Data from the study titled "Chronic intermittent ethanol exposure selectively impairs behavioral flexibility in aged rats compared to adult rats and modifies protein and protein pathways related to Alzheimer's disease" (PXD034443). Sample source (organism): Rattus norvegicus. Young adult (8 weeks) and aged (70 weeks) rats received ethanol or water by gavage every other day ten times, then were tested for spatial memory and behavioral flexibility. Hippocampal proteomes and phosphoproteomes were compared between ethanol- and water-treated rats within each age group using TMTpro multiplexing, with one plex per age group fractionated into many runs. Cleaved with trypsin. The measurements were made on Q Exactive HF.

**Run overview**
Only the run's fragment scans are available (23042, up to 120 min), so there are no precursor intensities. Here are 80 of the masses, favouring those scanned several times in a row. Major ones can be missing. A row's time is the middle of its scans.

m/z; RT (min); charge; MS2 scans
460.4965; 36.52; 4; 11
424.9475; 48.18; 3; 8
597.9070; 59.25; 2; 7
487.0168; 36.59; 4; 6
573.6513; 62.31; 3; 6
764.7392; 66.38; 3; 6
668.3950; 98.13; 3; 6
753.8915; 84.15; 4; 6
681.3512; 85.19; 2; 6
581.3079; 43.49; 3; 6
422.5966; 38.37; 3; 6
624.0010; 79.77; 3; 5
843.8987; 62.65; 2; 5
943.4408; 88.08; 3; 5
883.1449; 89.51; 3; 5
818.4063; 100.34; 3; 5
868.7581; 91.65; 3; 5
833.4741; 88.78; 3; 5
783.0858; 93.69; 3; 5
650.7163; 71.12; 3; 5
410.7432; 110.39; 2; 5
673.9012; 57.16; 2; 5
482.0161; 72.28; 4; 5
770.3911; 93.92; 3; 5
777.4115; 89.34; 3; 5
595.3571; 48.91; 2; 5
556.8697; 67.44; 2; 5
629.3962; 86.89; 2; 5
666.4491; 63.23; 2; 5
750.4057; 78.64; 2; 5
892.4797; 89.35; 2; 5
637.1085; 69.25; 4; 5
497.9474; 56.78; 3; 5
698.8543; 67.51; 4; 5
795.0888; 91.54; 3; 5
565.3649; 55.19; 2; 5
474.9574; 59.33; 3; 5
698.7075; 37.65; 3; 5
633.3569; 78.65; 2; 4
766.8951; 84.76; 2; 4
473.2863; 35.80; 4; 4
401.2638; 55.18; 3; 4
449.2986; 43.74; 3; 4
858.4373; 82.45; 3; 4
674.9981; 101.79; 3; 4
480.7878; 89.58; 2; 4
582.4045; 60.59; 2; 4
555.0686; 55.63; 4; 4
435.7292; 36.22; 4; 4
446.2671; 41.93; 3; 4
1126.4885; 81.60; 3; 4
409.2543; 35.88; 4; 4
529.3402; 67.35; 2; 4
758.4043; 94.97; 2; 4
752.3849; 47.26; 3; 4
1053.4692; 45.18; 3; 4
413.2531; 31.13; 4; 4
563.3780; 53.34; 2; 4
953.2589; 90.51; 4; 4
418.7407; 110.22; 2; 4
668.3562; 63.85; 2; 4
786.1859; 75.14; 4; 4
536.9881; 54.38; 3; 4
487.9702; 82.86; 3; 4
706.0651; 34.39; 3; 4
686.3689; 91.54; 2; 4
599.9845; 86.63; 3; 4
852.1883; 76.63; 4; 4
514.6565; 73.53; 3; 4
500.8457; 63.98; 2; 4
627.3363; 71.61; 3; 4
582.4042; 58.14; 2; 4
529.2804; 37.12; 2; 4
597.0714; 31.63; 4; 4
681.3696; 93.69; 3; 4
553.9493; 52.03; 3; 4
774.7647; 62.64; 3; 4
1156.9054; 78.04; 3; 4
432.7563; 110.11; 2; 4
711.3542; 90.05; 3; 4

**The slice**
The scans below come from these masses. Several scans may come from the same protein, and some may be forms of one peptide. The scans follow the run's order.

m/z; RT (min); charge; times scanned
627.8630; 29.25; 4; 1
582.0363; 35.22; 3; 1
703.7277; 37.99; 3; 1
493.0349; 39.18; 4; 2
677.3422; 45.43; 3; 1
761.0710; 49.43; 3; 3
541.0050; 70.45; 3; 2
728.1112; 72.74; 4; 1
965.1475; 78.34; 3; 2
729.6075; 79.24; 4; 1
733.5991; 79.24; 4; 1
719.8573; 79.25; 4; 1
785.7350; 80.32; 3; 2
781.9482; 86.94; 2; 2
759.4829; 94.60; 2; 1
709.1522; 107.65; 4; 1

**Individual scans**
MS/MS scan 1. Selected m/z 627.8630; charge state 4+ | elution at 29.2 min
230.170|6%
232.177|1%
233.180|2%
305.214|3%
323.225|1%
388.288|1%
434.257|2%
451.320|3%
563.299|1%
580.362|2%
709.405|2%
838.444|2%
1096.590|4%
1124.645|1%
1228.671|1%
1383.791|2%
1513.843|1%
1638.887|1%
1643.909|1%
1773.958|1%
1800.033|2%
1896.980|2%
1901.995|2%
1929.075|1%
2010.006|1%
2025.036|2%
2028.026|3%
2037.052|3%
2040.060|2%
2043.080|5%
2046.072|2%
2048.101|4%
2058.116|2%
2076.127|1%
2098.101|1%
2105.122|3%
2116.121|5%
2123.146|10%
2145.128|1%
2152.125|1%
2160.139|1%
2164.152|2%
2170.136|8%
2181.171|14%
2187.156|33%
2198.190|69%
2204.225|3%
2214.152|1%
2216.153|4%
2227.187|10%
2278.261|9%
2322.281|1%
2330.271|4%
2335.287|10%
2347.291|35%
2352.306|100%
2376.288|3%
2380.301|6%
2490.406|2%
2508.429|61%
Leading candidate: (tmtpro)-EEK(tmtpro)ENK(tmtpro)EEEK(tmtpro) (probable, 90%)
Protein: HECT and RLD domain containing E3 ubiquitin protein ligase family member 1 (Herc1, A0A0G2JTT6)
Ions assigned:
230.170|6% = ?
232.177|1% = ?
233.180|2% = ?
305.214|3% = intact tag
323.225|1% = ?
388.288|1% = ?
434.257|2% = b1
451.320|3% = y1
563.299|1% = b2
580.362|2% = y2
709.405|2% = y3
838.444|2% = y4
1096.590|4% = ?
1124.645|1% = b4
1228.671|1% = ?
1383.791|2% = ?
1513.843|1% = y7
1638.887|1% = ?
1643.909|1% = ?
1773.958|1% = ?
1800.033|2% = b7
1896.980|2% = ?
1901.995|2% = ?
1929.075|1% = b8
2010.006|1% = ?
2025.036|2% = ?
2028.026|3% = ?
2037.052|3% = ?
2040.060|2% = ?
2043.080|5% = ?
2046.072|2% = ?
2048.101|4% = ?
2058.116|2% = b9
2076.127|1% = ?
2098.101|1% = ?
2105.122|3% = ?
2116.121|5% = ?
2123.146|10% = ?
2145.128|1% = ?
2152.125|1% = ?
2160.139|1% = ?
2164.152|2% = ?
2170.136|8% = ?
2181.171|14% = ?
2187.156|33% = ?
2198.190|69% = ?
2204.225|3% = ?
2214.152|1% = ?
2216.153|4% = ?
2227.187|10% = ?
2278.261|9% = ?
2322.281|1% = ?
2330.271|4% = ?
2335.287|10% = ?
2347.291|35% = ?
2352.306|100% = ?
2376.288|3% = ?
2380.301|6% = ?
2490.406|2% = ?
2508.429|61% = prec

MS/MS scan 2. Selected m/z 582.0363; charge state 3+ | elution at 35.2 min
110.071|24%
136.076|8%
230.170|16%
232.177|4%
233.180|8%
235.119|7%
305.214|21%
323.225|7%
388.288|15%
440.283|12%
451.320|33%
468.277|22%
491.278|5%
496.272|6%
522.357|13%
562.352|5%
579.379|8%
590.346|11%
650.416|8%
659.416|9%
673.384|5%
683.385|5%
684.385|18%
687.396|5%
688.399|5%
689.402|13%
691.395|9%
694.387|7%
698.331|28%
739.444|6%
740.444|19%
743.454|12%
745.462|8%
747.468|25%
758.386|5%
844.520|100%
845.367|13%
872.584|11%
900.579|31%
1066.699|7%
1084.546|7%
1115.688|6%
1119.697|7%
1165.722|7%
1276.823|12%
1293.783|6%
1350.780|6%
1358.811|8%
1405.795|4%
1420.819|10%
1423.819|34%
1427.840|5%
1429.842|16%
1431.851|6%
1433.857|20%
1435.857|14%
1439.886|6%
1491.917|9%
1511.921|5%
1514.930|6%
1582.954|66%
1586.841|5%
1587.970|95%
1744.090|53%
Leading candidate: (tmtpro)-YK(tmtpro)PPAQK(tmtpro) (secure, 99%)
Protein: Rho GDP-dissociation inhibitor 1 (Arhgdia, Q5XI73)
Ions assigned:
110.071|24% = ?
136.076|8% = imm Y
230.170|16% = ?
232.177|4% = ?
233.180|8% = ?
235.119|7% = ?
305.214|21% = intact tag
323.225|7% = ?
388.288|15% = ?
440.283|12% = a1
451.320|33% = y1
468.277|22% = b1
491.278|5% = ?
496.272|6% = ?
522.357|13% = ?
562.352|5% = y2-NH3
579.379|8% = y2
590.346|11% = ?
650.416|8% = y3
659.416|9% = ?
673.384|5% = ?
683.385|5% = ?
684.385|18% = ?
687.396|5% = ?
688.399|5% = ?
689.402|13% = ?
691.395|9% = ?
694.387|7% = ?
698.331|28% = ?
739.444|6% = ?
740.444|19% = ?
743.454|12% = ?
745.462|8% = ?
747.468|25% = y4
758.386|5% = ?
844.520|100% = y5
845.367|13% = ?
872.584|11% = a2
900.579|31% = b2
1066.699|7% = ?
1084.546|7% = ?
1115.688|6% = ?
1119.697|7% = ?
1165.722|7% = b5
1276.823|12% = y6
1293.783|6% = b6
1350.780|6% = ?
1358.811|8% = ?
1405.795|4% = ?
1420.819|10% = ?
1423.819|34% = ?
1427.840|5% = ?
1429.842|16% = ?
1431.851|6% = ?
1433.857|20% = ?
1435.857|14% = ?
1439.886|6% = ?
1491.917|9% = ?
1511.921|5% = ?
1514.930|6% = ?
1582.954|66% = ?
1586.841|5% = ?
1587.970|95% = ?
1744.090|53% = prec

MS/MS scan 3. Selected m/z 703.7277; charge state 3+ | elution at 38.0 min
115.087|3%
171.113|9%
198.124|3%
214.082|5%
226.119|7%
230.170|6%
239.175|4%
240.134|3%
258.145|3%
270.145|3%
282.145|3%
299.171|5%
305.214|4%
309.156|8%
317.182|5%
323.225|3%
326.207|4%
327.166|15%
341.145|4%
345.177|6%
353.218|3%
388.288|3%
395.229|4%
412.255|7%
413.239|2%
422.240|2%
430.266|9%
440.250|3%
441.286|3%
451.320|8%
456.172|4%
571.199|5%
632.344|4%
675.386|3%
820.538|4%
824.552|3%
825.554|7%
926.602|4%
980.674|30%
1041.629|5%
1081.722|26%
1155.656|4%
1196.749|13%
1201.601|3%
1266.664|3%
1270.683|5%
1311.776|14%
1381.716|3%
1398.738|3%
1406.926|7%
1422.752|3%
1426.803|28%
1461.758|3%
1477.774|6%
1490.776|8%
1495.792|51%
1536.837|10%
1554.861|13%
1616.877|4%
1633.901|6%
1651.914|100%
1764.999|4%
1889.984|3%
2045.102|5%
Leading candidate: LGSSLPQDDDTPK(tmtpro)K(tmtpro) (secure, 99%)
Protein: Transforming, acidic coiled-coil containing protein 2 (Tacc2, A0A0G2K598)
Ions assigned:
115.087|3% = ?
171.113|9% = b2
198.124|3% = int PQ-CO
214.082|5% = ?
226.119|7% = int PQ
230.170|6% = ?
239.175|4% = ?
240.134|3% = b3-H2O
258.145|3% = b3
270.145|3% = ?
282.145|3% = ?
299.171|5% = ?
305.214|4% = intact tag
309.156|8% = ?
317.182|5% = a4
323.225|3% = ?
326.207|4% = ?
327.166|15% = b4-H2O
341.145|4% = int PQD
345.177|6% = b4
353.218|3% = ?
388.288|3% = ?
395.229|4% = ?
412.255|7% = ?
413.239|2% = ?
422.240|2% = ?
430.266|9% = ?
440.250|3% = b5-H2O
441.286|3% = ?
451.320|8% = y1
456.172|4% = int PQDD
571.199|5% = int PQDDD
632.344|4% = ?
675.386|3% = ?
820.538|4% = ?
824.552|3% = ?
825.554|7% = ?
926.602|4% = ?
980.674|30% = y3
1041.629|5% = ?
1081.722|26% = y4
1155.656|4% = ?
1196.749|13% = y5
1201.601|3% = ?
1266.664|3% = ?
1270.683|5% = ?
1311.776|14% = y6
1381.716|3% = ?
1398.738|3% = ?
1406.926|7% = ?
1422.752|3% = ?
1426.803|28% = y7
1461.758|3% = ?
1477.774|6% = ?
1490.776|8% = ?
1495.792|51% = ?
1536.837|10% = y8-H2O
1554.861|13% = y8
1616.877|4% = ?
1633.901|6% = y9-H2O
1651.914|100% = y9
1764.999|4% = y10
1889.984|3% = ?
2045.102|5% = ?

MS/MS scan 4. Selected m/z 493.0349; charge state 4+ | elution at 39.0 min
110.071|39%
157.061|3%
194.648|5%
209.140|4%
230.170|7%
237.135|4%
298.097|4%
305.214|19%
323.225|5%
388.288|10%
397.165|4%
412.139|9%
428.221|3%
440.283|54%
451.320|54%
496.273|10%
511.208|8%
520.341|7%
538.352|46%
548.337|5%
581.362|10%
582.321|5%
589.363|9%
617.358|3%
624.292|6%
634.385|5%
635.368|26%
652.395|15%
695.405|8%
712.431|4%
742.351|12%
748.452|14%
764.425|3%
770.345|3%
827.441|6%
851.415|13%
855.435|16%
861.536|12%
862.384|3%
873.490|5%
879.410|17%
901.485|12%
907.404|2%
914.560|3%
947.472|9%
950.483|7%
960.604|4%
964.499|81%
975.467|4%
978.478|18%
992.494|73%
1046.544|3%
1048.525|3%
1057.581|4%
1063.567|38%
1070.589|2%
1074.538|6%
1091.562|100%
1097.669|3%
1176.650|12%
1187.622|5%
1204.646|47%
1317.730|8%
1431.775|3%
Leading candidate: (tmtpro)-IYNC(cam)HVLLNSK(tmtpro) (secure, 99%)
Protein: Deaminated glutathione amidase (Nit1, Q7TQ94)
Ions assigned:
110.071|39% = imm H
157.061|3% = ?
194.648|5% = ?
209.140|4% = int HV-CO
230.170|7% = ?
237.135|4% = int HV
298.097|4% = int C(cam)H
305.214|19% = intact tag
323.225|5% = ?
388.288|10% = ?
397.165|4% = int C(cam)HV
412.139|9% = int NC(cam)H
428.221|3% = ?
440.283|54% = ?
451.320|54% = y1
496.273|10% = ?
511.208|8% = int NC(cam)HV
520.341|7% = y2-H2O
538.352|46% = y2
548.337|5% = ?
581.362|10% = b2
582.321|5% = ?
589.363|9% = ?
617.358|3% = ?
624.292|6% = ?
634.385|5% = y3-H2O
635.368|26% = y3-NH3
652.395|15% = y3
695.405|8% = b3
712.431|4% = ?
742.351|12% = ?
748.452|14% = y4-NH3
764.425|3% = ?
770.345|3% = ?
827.441|6% = a4
851.415|13% = ?
855.435|16% = b4
861.536|12% = y5-NH3
862.384|3% = ?
873.490|5% = ?
879.410|17% = ?
901.485|12% = ?
907.404|2% = ?
914.560|3% = ?
947.472|9% = ?
950.483|7% = ?
960.604|4% = y6-NH3
964.499|81% = a5
975.467|4% = b5-NH3
978.478|18% = ?
992.494|73% = b5
1046.544|3% = ?
1048.525|3% = ?
1057.581|4% = ?
1063.567|38% = a6
1070.589|2% = ?
1074.538|6% = b6-NH3
1091.562|100% = b6
1097.669|3% = y7-NH3
1176.650|12% = a7
1187.622|5% = b7-NH3
1204.646|47% = b7
1317.730|8% = b8
1431.775|3% = b9

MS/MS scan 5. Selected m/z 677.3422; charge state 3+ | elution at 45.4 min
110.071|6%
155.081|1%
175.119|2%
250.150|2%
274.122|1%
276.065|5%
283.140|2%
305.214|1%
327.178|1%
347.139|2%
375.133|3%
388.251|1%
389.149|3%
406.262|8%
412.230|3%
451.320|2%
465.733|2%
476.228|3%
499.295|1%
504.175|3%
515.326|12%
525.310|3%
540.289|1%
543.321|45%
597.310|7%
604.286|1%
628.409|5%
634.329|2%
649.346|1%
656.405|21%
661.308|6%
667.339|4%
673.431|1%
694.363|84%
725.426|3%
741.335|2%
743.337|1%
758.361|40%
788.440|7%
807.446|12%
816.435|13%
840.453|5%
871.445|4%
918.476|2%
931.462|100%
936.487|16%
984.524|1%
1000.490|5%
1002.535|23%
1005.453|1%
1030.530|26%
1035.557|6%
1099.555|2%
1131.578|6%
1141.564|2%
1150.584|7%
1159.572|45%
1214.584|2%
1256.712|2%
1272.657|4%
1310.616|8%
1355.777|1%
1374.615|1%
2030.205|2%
Leading candidate: (tmtpro)-THLC(cam)DVEIPGQGPM(ox)R (secure, 99%)
Protein: Deaminated glutathione amidase (Nit1, Q7TQ94)
Ions assigned:
110.071|6% = imm H
155.081|1% = int PG
175.119|2% = y1
250.150|2% = ?
274.122|1% = int LC(cam)
276.065|5% = int C(cam)D
283.140|2% = int PGQ
305.214|1% = intact tag
327.178|1% = ?
347.139|2% = ?
375.133|3% = int C(cam)DV
388.251|1% = ?
389.149|3% = int LC(cam)D
406.262|8% = b1
412.230|3% = y4-CH4SO
451.320|2% = ?
465.733|2% = ?
476.228|3% = y4
499.295|1% = ?
504.175|3% = int C(cam)DVE
515.326|12% = a2
525.310|3% = b2-H2O
540.289|1% = y5-CH4SO
543.321|45% = b2
597.310|7% = y6-CH4SO
604.286|1% = y5
628.409|5% = a3
634.329|2% = ?
649.346|1% = ?
656.405|21% = b3
661.308|6% = y6
667.339|4% = ?
673.431|1% = ?
694.363|84% = y7-CH4SO
725.426|3% = ?
741.335|2% = y7-NH3
743.337|1% = ?
758.361|40% = y7
788.440|7% = a4
807.446|12% = y8-CH4SO
816.435|13% = b4
840.453|5% = ?
871.445|4% = y8
918.476|2% = ?
931.462|100% = b5
936.487|16% = y9-CH4SO
984.524|1% = ?
1000.490|5% = y9
1002.535|23% = a6
1005.453|1% = ?
1030.530|26% = b6
1035.557|6% = y10-CH4SO
1099.555|2% = y10
1131.578|6% = a7
1141.564|2% = b7-H2O
1150.584|7% = y11-CH4SO
1159.572|45% = b7
1214.584|2% = y11
1256.712|2% = ?
1272.657|4% = b8
1310.616|8% = y12-CH4SO
1355.777|1% = ?
1374.615|1% = y12
2030.205|2% = ?

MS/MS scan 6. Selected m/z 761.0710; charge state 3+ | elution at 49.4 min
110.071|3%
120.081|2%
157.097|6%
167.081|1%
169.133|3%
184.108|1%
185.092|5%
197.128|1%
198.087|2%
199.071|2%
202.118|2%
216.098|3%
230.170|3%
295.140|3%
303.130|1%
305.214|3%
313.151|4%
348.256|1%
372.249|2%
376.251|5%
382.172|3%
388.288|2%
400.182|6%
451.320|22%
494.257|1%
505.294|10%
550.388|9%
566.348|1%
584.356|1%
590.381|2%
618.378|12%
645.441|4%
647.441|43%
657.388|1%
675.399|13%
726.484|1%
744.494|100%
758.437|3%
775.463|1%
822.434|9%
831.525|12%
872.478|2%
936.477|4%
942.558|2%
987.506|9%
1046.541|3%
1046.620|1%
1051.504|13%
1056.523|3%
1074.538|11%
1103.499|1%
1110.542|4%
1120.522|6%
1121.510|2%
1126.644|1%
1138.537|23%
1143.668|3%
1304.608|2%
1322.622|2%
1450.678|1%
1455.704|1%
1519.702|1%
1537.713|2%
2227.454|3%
Leading candidate: (tmtpro)-AELGM(ox)NDSPSQSPPVK(tmtpro) (secure, 99%)
Protein: Propionate--CoA ligase (Acss2, A0A8I6GJ11)
Ions assigned:
110.071|3% = ?
120.081|2% = ?
157.097|6% = int SP-CO
167.081|1% = int SP-H2O
169.133|3% = int PV-CO
184.108|1% = ?
185.092|5% = int SP
197.128|1% = int PV
198.087|2% = int SQ-H2O
199.071|2% = ?
202.118|2% = ?
216.098|3% = int SQ
230.170|3% = ?
295.140|3% = int PSQ-H2O
303.130|1% = int SQS
305.214|3% = intact tag
313.151|4% = int PSQ
348.256|1% = a1
372.249|2% = ?
376.251|5% = b1
382.172|3% = ?
388.288|2% = ?
400.182|6% = int SPSQ
451.320|22% = y1
494.257|1% = ?
505.294|10% = b2
550.388|9% = y2
566.348|1% = ?
584.356|1% = ?
590.381|2% = a3
618.378|12% = b3
645.441|4% = ?
647.441|43% = y3
657.388|1% = b4-H2O
675.399|13% = b4
726.484|1% = y4-H2O
744.494|100% = y4
758.437|3% = b5-CH4SO
775.463|1% = ?
822.434|9% = b5
831.525|12% = y5
872.478|2% = b6-CH4SO
936.477|4% = b6
942.558|2% = y6-NH3
987.506|9% = b7-CH4SO
1046.541|3% = ?
1046.620|1% = y7
1051.504|13% = b7
1056.523|3% = ?
1074.538|11% = b8-CH4SO
1103.499|1% = ?
1110.542|4% = a8
1120.522|6% = b8-H2O
1121.510|2% = b8-NH3
1126.644|1% = y8-NH3
1138.537|23% = b8
1143.668|3% = y8
1304.608|2% = b10-H2O
1322.622|2% = b10
1450.678|1% = b11
1455.704|1% = ?
1519.702|1% = b12-H2O
1537.713|2% = b12
2227.454|3% = ?

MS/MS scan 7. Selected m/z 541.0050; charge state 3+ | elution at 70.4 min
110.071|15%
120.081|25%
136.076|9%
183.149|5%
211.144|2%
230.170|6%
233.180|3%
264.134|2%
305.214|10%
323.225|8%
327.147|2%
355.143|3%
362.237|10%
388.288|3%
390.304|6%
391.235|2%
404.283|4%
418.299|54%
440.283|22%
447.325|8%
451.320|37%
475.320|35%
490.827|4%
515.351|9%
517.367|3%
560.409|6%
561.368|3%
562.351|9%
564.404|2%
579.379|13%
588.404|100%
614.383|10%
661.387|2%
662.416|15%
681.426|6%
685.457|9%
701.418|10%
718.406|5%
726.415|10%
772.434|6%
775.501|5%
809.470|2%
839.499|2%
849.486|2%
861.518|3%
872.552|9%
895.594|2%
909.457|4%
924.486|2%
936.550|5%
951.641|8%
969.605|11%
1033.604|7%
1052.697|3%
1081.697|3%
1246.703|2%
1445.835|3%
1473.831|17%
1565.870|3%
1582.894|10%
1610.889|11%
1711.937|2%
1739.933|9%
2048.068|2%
Leading candidate: (tmtpro)-GILPPLM(ox)QK(tmtpro) (secure, 99%)
Protein: Mitochondrial nicotinamide adenine dinucleotide transporter SLC25A51 (Slc25a51, Q52KK3)
Ions assigned:
110.071|15% = ?
120.081|25% = ?
136.076|9% = ?
183.149|5% = int LP-CO
211.144|2% = int LP
230.170|6% = ?
233.180|3% = ?
264.134|2% = ?
305.214|10% = intact tag
323.225|8% = ?
327.147|2% = ?
355.143|3% = ?
362.237|10% = b1
388.288|3% = ?
390.304|6% = ?
391.235|2% = ?
404.283|4% = ?
418.299|54% = ?
440.283|22% = ?
447.325|8% = a2
451.320|37% = y1
475.320|35% = b2
490.827|4% = ?
515.351|9% = ?
517.367|3% = ?
560.409|6% = a3
561.368|3% = y2-H2O
562.351|9% = y2-NH3
564.404|2% = ?
579.379|13% = y2
588.404|100% = b3
614.383|10% = ?
661.387|2% = ?
662.416|15% = y3-CH4SO
681.426|6% = ?
685.457|9% = b4
701.418|10% = ?
718.406|5% = ?
726.415|10% = y3
772.434|6% = ?
775.501|5% = y4-CH4SO
809.470|2% = ?
839.499|2% = y4
849.486|2% = ?
861.518|3% = ?
872.552|9% = y5-CH4SO
895.594|2% = b6
909.457|4% = ?
924.486|2% = ?
936.550|5% = y5
951.641|8% = ?
969.605|11% = y6-CH4SO
1033.604|7% = y6
1052.697|3% = ?
1081.697|3% = ?
1246.703|2% = ?
1445.835|3% = ?
1473.831|17% = ?
1565.870|3% = ?
1582.894|10% = ?
1610.889|11% = ?
1711.937|2% = ?
1739.933|9% = ?
2048.068|2% = ?

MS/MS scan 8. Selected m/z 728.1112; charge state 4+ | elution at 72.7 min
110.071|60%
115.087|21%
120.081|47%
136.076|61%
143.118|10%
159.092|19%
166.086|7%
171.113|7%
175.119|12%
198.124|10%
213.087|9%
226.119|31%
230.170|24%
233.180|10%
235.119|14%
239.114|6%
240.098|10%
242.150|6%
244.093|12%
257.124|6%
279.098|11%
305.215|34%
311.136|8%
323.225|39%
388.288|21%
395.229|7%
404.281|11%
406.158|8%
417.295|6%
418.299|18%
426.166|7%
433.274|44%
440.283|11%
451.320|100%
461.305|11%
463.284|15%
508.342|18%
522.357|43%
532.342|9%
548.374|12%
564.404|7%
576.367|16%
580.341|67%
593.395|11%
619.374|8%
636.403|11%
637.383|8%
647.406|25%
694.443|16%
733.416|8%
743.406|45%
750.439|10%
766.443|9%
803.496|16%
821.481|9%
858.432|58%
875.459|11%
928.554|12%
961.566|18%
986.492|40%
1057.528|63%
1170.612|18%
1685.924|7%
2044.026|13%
Leading candidate: (tmtpro)-QFYDQALQQAVM(ox)DDDANNAK(tmtpro) (secure, 99%)
Protein: CD81 antigen (Cd81, Q62745)
Ions assigned:
110.071|60% = ?
115.087|21% = ?
120.081|47% = imm F
136.076|61% = imm Y
143.118|10% = int AV-CO
159.092|19% = ?
166.086|7% = ?
171.113|7% = int AV
175.119|12% = ?
198.124|10% = ?
213.087|9% = ?
226.119|31% = ?
230.170|24% = ?
233.180|10% = ?
235.119|14% = ?
239.114|6% = ?
240.098|10% = ?
242.150|6% = int LQ
244.093|12% = int DQ
257.124|6% = int QQ
279.098|11% = int YD
305.215|34% = intact tag
311.136|8% = ?
323.225|39% = ?
388.288|21% = ?
395.229|7% = ?
404.281|11% = ?
406.158|8% = ?
417.295|6% = ?
418.299|18% = ?
426.166|7% = int FYD
433.274|44% = b1
440.283|11% = ?
451.320|100% = y1
461.305|11% = ?
463.284|15% = ?
508.342|18% = ?
522.357|43% = y2
532.342|9% = ?
548.374|12% = ?
564.404|7% = ?
576.367|16% = ?
580.341|67% = b2
593.395|11% = ?
619.374|8% = y3-NH3
636.403|11% = y3
637.383|8% = ?
647.406|25% = ?
694.443|16% = ?
733.416|8% = y4-NH3
743.406|45% = b3
750.439|10% = y4
766.443|9% = ?
803.496|16% = ?
821.481|9% = y5
858.432|58% = b4
875.459|11% = ?
928.554|12% = ?
961.566|18% = ?
986.492|40% = b5
1057.528|63% = b6
1170.612|18% = b7
1685.924|7% = ?
2044.026|13% = ?

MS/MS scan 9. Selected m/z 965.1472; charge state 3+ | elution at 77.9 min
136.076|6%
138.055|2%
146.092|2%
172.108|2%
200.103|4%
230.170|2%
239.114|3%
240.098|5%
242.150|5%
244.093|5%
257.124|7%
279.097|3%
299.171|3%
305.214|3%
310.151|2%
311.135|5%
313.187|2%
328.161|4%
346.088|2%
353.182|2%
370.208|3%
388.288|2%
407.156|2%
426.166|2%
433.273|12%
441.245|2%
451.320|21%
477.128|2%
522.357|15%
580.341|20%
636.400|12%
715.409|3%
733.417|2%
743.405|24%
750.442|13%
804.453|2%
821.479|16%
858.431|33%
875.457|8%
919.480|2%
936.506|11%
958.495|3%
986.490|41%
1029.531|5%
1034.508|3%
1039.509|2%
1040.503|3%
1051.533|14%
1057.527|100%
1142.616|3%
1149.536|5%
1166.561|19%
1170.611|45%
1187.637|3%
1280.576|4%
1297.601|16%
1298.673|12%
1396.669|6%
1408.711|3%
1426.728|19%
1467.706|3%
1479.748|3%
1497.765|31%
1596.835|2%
Relative to scan 8, the neutral mass is about 16.00 Da lighter. Shared peaks include that scan's b5, b6, b7, y1, y2, y3, y4 and y5.
Leading candidate: (tmtpro)-QFYDQALQQAVMDDDANNAK(tmtpro) (secure, 99%)
Protein: CD81 antigen (Cd81, Q62745)
Ions assigned:
136.076|6% = imm Y
138.055|2% = ?
146.092|2% = ?
172.108|2% = int QA-CO
200.103|4% = int QA
230.170|2% = ?
239.114|3% = ?
240.098|5% = ?
242.150|5% = int LQ
244.093|5% = int DQ
257.124|7% = int QQ
279.097|3% = int YD
299.171|3% = int QAV
305.214|3% = intact tag
310.151|2% = ?
311.135|5% = ?
313.187|2% = int QAL
328.161|4% = int QQA
346.088|2% = int DDD
353.182|2% = ?
370.208|3% = int LQQ
388.288|2% = ?
407.156|2% = int YDQ
426.166|2% = int FYD
433.273|12% = b1
441.245|2% = int QALQ
451.320|21% = y1
477.128|2% = int MDDD
522.357|15% = y2
580.341|20% = b2
636.400|12% = y3
715.409|3% = a3
733.417|2% = y4-NH3
743.405|24% = b3
750.442|13% = y4
804.453|2% = y5-NH3
821.479|16% = y5
858.431|33% = b4
875.457|8% = ?
919.480|2% = y6-NH3
936.506|11% = y6
958.495|3% = a5
986.490|41% = b5
1029.531|5% = a6
1034.508|3% = y7-NH3
1039.509|2% = b6-H2O
1040.503|3% = b6-NH3
1051.533|14% = y7
1057.527|100% = b6
1142.616|3% = a7
1149.536|5% = y8-NH3
1166.561|19% = y8
1170.611|45% = b7
1187.637|3% = ?
1280.576|4% = y9-NH3
1297.601|16% = y9
1298.673|12% = b8
1396.669|6% = y10
1408.711|3% = b9-H2O
1426.728|19% = b9
1467.706|3% = y11
1479.748|3% = b10-H2O
1497.765|31% = b10
1596.835|2% = b11

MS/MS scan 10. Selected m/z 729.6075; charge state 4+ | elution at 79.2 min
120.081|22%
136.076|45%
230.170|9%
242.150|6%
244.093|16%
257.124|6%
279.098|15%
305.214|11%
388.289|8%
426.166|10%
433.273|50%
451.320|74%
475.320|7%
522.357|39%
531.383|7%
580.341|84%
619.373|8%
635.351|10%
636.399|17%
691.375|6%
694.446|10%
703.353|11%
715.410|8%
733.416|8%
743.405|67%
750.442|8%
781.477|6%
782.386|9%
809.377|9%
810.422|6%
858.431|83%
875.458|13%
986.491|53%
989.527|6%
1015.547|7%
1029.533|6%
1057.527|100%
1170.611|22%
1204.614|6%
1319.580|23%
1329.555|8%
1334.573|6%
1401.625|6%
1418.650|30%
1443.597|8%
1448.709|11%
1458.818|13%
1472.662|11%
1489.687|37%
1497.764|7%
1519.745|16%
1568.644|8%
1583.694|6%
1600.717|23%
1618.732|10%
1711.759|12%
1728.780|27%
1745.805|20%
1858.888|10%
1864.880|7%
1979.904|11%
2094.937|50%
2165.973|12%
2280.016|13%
Leading candidate: unassigned

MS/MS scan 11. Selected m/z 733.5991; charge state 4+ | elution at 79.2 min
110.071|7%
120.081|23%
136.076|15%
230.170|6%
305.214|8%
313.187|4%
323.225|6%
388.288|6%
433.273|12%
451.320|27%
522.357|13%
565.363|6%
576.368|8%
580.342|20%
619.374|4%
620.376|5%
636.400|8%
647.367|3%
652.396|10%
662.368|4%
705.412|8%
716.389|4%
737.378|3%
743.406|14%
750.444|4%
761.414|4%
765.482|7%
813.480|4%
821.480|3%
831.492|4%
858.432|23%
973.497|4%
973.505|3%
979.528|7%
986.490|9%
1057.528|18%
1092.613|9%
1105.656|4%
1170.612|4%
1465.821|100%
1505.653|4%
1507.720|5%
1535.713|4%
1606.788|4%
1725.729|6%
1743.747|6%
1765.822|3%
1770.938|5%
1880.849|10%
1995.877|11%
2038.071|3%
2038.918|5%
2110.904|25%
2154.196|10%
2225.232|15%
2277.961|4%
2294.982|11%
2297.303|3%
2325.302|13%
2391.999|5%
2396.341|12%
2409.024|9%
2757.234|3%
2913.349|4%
Leading candidate: none found

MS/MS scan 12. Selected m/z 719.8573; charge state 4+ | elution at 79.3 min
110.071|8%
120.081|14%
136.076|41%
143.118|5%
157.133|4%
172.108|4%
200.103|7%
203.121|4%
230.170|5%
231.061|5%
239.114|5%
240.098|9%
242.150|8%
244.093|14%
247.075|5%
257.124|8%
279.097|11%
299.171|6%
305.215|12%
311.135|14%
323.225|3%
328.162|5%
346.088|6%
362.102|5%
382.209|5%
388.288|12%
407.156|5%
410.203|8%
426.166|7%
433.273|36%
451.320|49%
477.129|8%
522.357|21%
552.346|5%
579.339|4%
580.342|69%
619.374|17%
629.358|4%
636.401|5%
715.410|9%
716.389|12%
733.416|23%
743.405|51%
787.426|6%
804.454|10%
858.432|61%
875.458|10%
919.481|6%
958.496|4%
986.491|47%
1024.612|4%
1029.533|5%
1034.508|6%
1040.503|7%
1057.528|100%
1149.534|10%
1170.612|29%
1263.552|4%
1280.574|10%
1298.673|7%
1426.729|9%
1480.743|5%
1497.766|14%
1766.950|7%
Compared with scan 9, the neutral mass is about 17.02 Da lighter. Recurring here: scan 9's b6, b7, b8, b9, b10, y1, y2 and y3. Shifted by that mass: that scan's y4 to 733.416, y5 to 804.454, y6 to 919.481, y7 to 1034.508, y8 to 1149.534.
Leading candidate: (tmtpro)-QFYDQALQQAVMDDDAN(-nh3)NAK(tmtpro) (uncertain, 60%); (tmtpro)-QFYDQALQQAVMDDDANN(-nh3)AK(tmtpro) (outside chance, 15%)
These differ only in where the modification sits.
Protein: CD81 antigen (Cd81, Q62745), if the peptide is right
Ions assigned, taking the likeliest candidate:
110.071|8% = ?
120.081|14% = imm F
136.076|41% = imm Y
143.118|5% = ?
157.133|4% = ?
172.108|4% = int QA-CO
200.103|7% = int QA
203.121|4% = ?
230.170|5% = ?
231.061|5% = int DD
239.114|5% = ?
240.098|9% = ?
242.150|8% = int LQ
244.093|14% = int DQ
247.075|5% = int MD
257.124|8% = int QQ
279.097|11% = int YD
299.171|6% = int QAV
305.215|12% = intact tag
311.135|14% = ?
323.225|3% = ?
328.162|5% = int QQA
346.088|6% = int DDD
362.102|5% = int MDD
382.209|5% = ?
388.288|12% = ?
407.156|5% = int YDQ
410.203|8% = ?
426.166|7% = int FYD
433.273|36% = b1
451.320|49% = y1
477.129|8% = int MDDD
522.357|21% = y2
552.346|5% = a2
579.339|4% = ?
580.342|69% = b2
619.374|17% = y3-NH3
629.358|4% = ?
636.401|5% = y3
715.410|9% = a3
716.389|12% = y4-NH3
733.416|23% = y4
743.405|51% = b3
787.426|6% = y5-NH3
804.454|10% = y5
858.432|61% = b4
875.458|10% = ?
919.481|6% = y6
958.496|4% = a5
986.491|47% = b5
1024.612|4% = ?
1029.533|5% = a6
1034.508|6% = y7
1040.503|7% = b6-NH3
1057.528|100% = b6
1149.534|10% = y8
1170.612|29% = b7
1263.552|4% = y9-NH3
1280.574|10% = y9
1298.673|7% = b8
1426.729|9% = b9
1480.743|5% = b10-NH3
1497.766|14% = b10
1766.950|7% = ?

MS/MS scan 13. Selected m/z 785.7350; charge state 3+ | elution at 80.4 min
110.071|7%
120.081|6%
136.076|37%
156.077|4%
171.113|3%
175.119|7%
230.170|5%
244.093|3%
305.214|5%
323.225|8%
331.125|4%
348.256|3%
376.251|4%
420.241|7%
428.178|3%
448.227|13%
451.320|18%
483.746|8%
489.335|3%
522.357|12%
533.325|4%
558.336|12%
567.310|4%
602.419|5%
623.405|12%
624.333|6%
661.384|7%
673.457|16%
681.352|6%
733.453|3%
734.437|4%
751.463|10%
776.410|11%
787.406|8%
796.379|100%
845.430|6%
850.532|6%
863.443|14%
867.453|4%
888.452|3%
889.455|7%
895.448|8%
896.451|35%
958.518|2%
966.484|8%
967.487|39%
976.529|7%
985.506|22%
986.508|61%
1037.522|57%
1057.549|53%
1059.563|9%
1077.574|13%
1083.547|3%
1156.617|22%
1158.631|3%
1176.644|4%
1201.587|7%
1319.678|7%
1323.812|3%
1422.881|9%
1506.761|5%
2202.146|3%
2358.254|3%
Leading candidate: (tmtpro)-DFGGDVAAYVAPTNDLNGVR (secure, 99%)
Protein: Clustered mitochondria protein homolog (Cluh, A0A0U1RRV5)
Ions assigned:
110.071|7% = ?
120.081|6% = imm F
136.076|37% = imm Y
156.077|4% = ?
171.113|3% = int VA
175.119|7% = y1
230.170|5% = ?
244.093|3% = ?
305.214|5% = intact tag
323.225|8% = ?
331.125|4% = int TND
348.256|3% = ?
376.251|4% = ?
420.241|7% = b1
428.178|3% = int PTND
448.227|13% = ?
451.320|18% = ?
483.746|8% = ?
489.335|3% = ?
522.357|12% = ?
533.325|4% = ?
558.336|12% = y5
567.310|4% = b2
602.419|5% = ?
623.405|12% = ?
624.333|6% = b3
661.384|7% = ?
673.457|16% = ?
681.352|6% = b4
733.453|3% = ?
734.437|4% = ?
751.463|10% = ?
776.410|11% = ?
787.406|8% = y7
796.379|100% = b5
845.430|6% = ?
850.532|6% = ?
863.443|14% = ?
867.453|4% = a6
888.452|3% = y8
889.455|7% = ?
895.448|8% = b6
896.451|35% = ?
958.518|2% = ?
966.484|8% = b7
967.487|39% = y9-H2O
976.529|7% = ?
985.506|22% = y9
986.508|61% = ?
1037.522|57% = b8
1057.549|53% = ?
1059.563|9% = ?
1077.574|13% = ?
1083.547|3% = ?
1156.617|22% = ?
1158.631|3% = ?
1176.644|4% = ?
1201.587|7% = ?
1319.678|7% = ?
1323.812|3% = ?
1422.881|9% = ?
1506.761|5% = ?
2202.146|3% = ?
2358.254|3% = ?
Looks chimeric with: (tmtpro)-DIQDSLTVSNEVQTAK(tmtpro) (3+, m/z 786.10): 451.320 y1, 522.357 y2, 533.325 b2, 623.405 y3, 661.384 b3, 751.463 y4, 776.410 b4, 850.532 y5, 863.443 b5, 976.529 b6, 1077.574 b7, 1176.644 b8, 1506.761 b11

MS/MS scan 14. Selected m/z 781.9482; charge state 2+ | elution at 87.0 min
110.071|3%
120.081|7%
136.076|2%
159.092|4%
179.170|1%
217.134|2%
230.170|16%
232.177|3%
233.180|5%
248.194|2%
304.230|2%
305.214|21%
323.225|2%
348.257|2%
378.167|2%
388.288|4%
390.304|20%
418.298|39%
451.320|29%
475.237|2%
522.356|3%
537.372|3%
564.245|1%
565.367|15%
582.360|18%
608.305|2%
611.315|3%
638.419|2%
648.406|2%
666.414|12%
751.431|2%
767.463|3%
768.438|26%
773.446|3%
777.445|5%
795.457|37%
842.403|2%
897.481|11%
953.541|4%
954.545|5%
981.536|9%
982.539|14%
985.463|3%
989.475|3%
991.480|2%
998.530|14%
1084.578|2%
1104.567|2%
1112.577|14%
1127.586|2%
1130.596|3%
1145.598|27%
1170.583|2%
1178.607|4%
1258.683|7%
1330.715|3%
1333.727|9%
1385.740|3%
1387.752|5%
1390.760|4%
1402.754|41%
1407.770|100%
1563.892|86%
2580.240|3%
Leading candidate: (tmtpro)-IFTEWMK(tmtpro) (secure, 99%)
Protein: Propionate--CoA ligase (Acss2, A0A8I6GJ11)
Ions assigned:
110.071|3% = ?
120.081|7% = imm F
136.076|2% = ?
159.092|4% = imm W
179.170|1% = ?
217.134|2% = ?
230.170|16% = ?
232.177|3% = ?
233.180|5% = ?
248.194|2% = ?
304.230|2% = ?
305.214|21% = intact tag
323.225|2% = ?
348.257|2% = ?
378.167|2% = int FTE
388.288|4% = ?
390.304|20% = a1
418.298|39% = b1
451.320|29% = y1
475.237|2% = ?
522.356|3% = ?
537.372|3% = a2
564.245|1% = int FTEW
565.367|15% = b2
582.360|18% = y2
608.305|2% = ?
611.315|3% = ?
638.419|2% = a3
648.406|2% = b3-H2O
666.414|12% = b3
751.431|2% = ?
767.463|3% = a4
768.438|26% = y3
773.446|3% = ?
777.445|5% = b4-H2O
795.457|37% = b4
842.403|2% = ?
897.481|11% = y4
953.541|4% = a5
954.545|5% = ?
981.536|9% = b5
982.539|14% = ?
985.463|3% = ?
989.475|3% = ?
991.480|2% = ?
998.530|14% = y5
1084.578|2% = a6
1104.567|2% = ?
1112.577|14% = b6
1127.586|2% = y6-H2O
1130.596|3% = ?
1145.598|27% = y6
1170.583|2% = ?
1178.607|4% = ?
1258.683|7% = ?
1330.715|3% = ?
1333.727|9% = ?
1385.740|3% = ?
1387.752|5% = ?
1390.760|4% = ?
1402.754|41% = ?
1407.770|100% = ?
1563.892|86% = ?
2580.240|3% = ?

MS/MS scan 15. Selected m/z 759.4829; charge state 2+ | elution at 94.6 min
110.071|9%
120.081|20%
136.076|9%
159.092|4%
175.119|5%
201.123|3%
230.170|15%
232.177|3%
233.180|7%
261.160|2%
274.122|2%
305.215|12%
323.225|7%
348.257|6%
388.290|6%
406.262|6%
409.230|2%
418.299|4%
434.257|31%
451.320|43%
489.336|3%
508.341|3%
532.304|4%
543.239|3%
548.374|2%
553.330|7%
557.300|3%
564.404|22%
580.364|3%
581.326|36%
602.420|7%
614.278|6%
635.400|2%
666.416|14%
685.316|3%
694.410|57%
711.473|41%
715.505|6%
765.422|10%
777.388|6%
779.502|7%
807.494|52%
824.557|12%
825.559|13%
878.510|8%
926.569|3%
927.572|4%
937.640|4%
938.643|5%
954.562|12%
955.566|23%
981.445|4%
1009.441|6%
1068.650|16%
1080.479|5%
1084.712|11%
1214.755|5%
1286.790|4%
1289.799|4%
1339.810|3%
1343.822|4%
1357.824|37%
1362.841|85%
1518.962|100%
Leading candidate: (tmtpro)-EFIIFLK(tmtpro) (secure, 99%)
Protein: Similar to chromosome 2 open reading frame 76 (C13h2orf76, A0ABK0LPJ9)
Ions assigned:
110.071|9% = ?
120.081|20% = imm F
136.076|9% = ?
159.092|4% = ?
175.119|5% = ?
201.123|3% = ?
230.170|15% = ?
232.177|3% = ?
233.180|7% = ?
261.160|2% = int FI
274.122|2% = ?
305.215|12% = intact tag
323.225|7% = ?
348.257|6% = ?
388.290|6% = ?
406.262|6% = a1
409.230|2% = ?
418.299|4% = ?
434.257|31% = b1
451.320|43% = y1
489.336|3% = ?
508.341|3% = ?
532.304|4% = ?
543.239|3% = ?
548.374|2% = ?
553.330|7% = a2
557.300|3% = ?
564.404|22% = y2
580.364|3% = ?
581.326|36% = b2
602.420|7% = ?
614.278|6% = ?
635.400|2% = ?
666.416|14% = a3
685.316|3% = ?
694.410|57% = b3
711.473|41% = y3
715.505|6% = ?
765.422|10% = ?
777.388|6% = ?
779.502|7% = a4
807.494|52% = b4
824.557|12% = y4
825.559|13% = ?
878.510|8% = ?
926.569|3% = a5
927.572|4% = ?
937.640|4% = y5
938.643|5% = ?
954.562|12% = b5
955.566|23% = ?
981.445|4% = ?
1009.441|6% = ?
1068.650|16% = ?
1080.479|5% = ?
1084.712|11% = y6
1214.755|5% = ?
1286.790|4% = ?
1289.799|4% = ?
1339.810|3% = ?
1343.822|4% = ?
1357.824|37% = ?
1362.841|85% = ?
1518.962|100% = ?

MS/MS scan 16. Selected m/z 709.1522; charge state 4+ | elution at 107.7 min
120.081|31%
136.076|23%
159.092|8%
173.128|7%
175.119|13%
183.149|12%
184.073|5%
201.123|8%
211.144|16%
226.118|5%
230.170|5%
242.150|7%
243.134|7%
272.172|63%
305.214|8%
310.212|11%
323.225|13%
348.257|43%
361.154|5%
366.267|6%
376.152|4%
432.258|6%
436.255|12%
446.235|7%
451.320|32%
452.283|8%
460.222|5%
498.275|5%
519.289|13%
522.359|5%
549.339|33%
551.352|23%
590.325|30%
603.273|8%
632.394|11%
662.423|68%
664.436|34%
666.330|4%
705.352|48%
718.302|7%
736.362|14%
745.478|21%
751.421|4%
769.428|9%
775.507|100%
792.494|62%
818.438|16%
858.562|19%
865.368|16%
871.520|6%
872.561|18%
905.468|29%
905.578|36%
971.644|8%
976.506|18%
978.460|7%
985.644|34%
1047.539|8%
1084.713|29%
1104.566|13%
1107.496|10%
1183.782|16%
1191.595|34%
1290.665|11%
Leading candidate: (tmtpro)-MIILPLVVC(cam)SLVSGAASLDASSLGR (secure, 99%)
Protein: Amino acid transporter (Slc1a4, A6JQ21)
Ions assigned:
120.081|31% = ?
136.076|23% = ?
159.092|8% = ?
173.128|7% = int SL-CO
175.119|13% = y1
183.149|12% = int LP-CO
184.073|5% = ?
201.123|8% = int SL
211.144|16% = int LP
226.118|5% = ?
230.170|5% = ?
242.150|7% = ?
243.134|7% = ?
272.172|63% = ?
305.214|8% = intact tag
310.212|11% = int PLV
323.225|13% = ?
348.257|43% = ?
361.154|5% = int C(cam)SL
366.267|6% = ?
376.152|4% = ?
432.258|6% = y4
436.255|12% = b1
446.235|7% = ?
451.320|32% = ?
452.283|8% = ?
460.222|5% = int VC(cam)SL
498.275|5% = ?
519.289|13% = y5
522.359|5% = ?
549.339|33% = b2
551.352|23% = ?
590.325|30% = y6
603.273|8% = ?
632.394|11% = ?
662.423|68% = b3
664.436|34% = ?
666.330|4% = ?
705.352|48% = y7
718.302|7% = ?
736.362|14% = ?
745.478|21% = ?
751.421|4% = ?
769.428|9% = ?
775.507|100% = b4
792.494|62% = ?
818.438|16% = y8
858.562|19% = ?
865.368|16% = ?
871.520|6% = ?
872.561|18% = b5
905.468|29% = y9
905.578|36% = ?
971.644|8% = ?
976.506|18% = y10
978.460|7% = ?
985.644|34% = b6
1047.539|8% = y11
1084.713|29% = b7
1104.566|13% = y12
1107.496|10% = ?
1183.782|16% = b8
1191.595|34% = y13
1290.665|11% = y14
Looks chimeric with: (tmtpro)-FVLQLLELFDSEDPR (3+, m/z 709.05): 272.172 y2, 551.352 b2, 603.273 y5, 664.436 b3, 718.302 y6, 792.494 b4, 865.368 y7, 905.578 b5, 978.460 y8, 1107.496 y9

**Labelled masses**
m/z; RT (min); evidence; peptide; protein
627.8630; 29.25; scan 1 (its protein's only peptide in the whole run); (tmtpro)-EEK(tmtpro)ENK(tmtpro)EEEK(tmtpro); Herc1 (rests on one peptide)
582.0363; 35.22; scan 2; (tmtpro)-YK(tmtpro)PPAQK(tmtpro); Arhgdia
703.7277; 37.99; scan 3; LGSSLPQDDDTPK(tmtpro)K(tmtpro); Tacc2
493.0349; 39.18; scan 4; (tmtpro)-IYNC(cam)HVLLNSK(tmtpro); Nit1
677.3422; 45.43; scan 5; (tmtpro)-THLC(cam)DVEIPGQGPM(ox)R; Nit1
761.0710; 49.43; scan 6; (tmtpro)-AELGM(ox)NDSPSQSPPVK(tmtpro); Acss2
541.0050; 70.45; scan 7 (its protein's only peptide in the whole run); (tmtpro)-GILPPLM(ox)QK(tmtpro); Slc25a51 (rests on one peptide)
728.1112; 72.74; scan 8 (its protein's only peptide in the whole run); (tmtpro)-QFYDQALQQAVM(ox)DDDANNAK(tmtpro); Cd81 (rests on one peptide)
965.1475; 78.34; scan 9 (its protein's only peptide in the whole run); (tmtpro)-QFYDQALQQAVMDDDANNAK(tmtpro); Cd81 (rests on one peptide)
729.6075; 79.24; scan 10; not assigned; -
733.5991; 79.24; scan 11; not assigned; -
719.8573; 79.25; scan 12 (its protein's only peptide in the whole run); (tmtpro)-QFYDQALQQAVMDDDAN(-nh3)NAK(tmtpro) (uncertain); Cd81, if the peptide is right (rests on one peptide)
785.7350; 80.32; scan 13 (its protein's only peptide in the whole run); (tmtpro)-DFGGDVAAYVAPTNDLNGVR; Cluh (rests on one peptide)
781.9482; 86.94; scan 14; (tmtpro)-IFTEWMK(tmtpro); Acss2
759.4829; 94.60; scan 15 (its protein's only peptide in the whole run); (tmtpro)-EFIIFLK(tmtpro); C13h2orf76 (rests on one peptide)
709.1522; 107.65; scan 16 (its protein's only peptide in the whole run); (tmtpro)-MIILPLVVC(cam)SLVSGAASLDASSLGR; Slc1a4 (rests on one peptide)

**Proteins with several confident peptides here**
- Scans 4 and 5: 2 peptides of Deaminated glutathione amidase (Nit1, Q7TQ94). These scans cover residues 143-153 and 163-177 of its 327 residues.
- Scans 6 and 14: 2 peptides of Propionate--CoA ligase (Acss2, A0A8I6GJ11). These scans cover residues 105-111 and 270-285 of its 728 residues.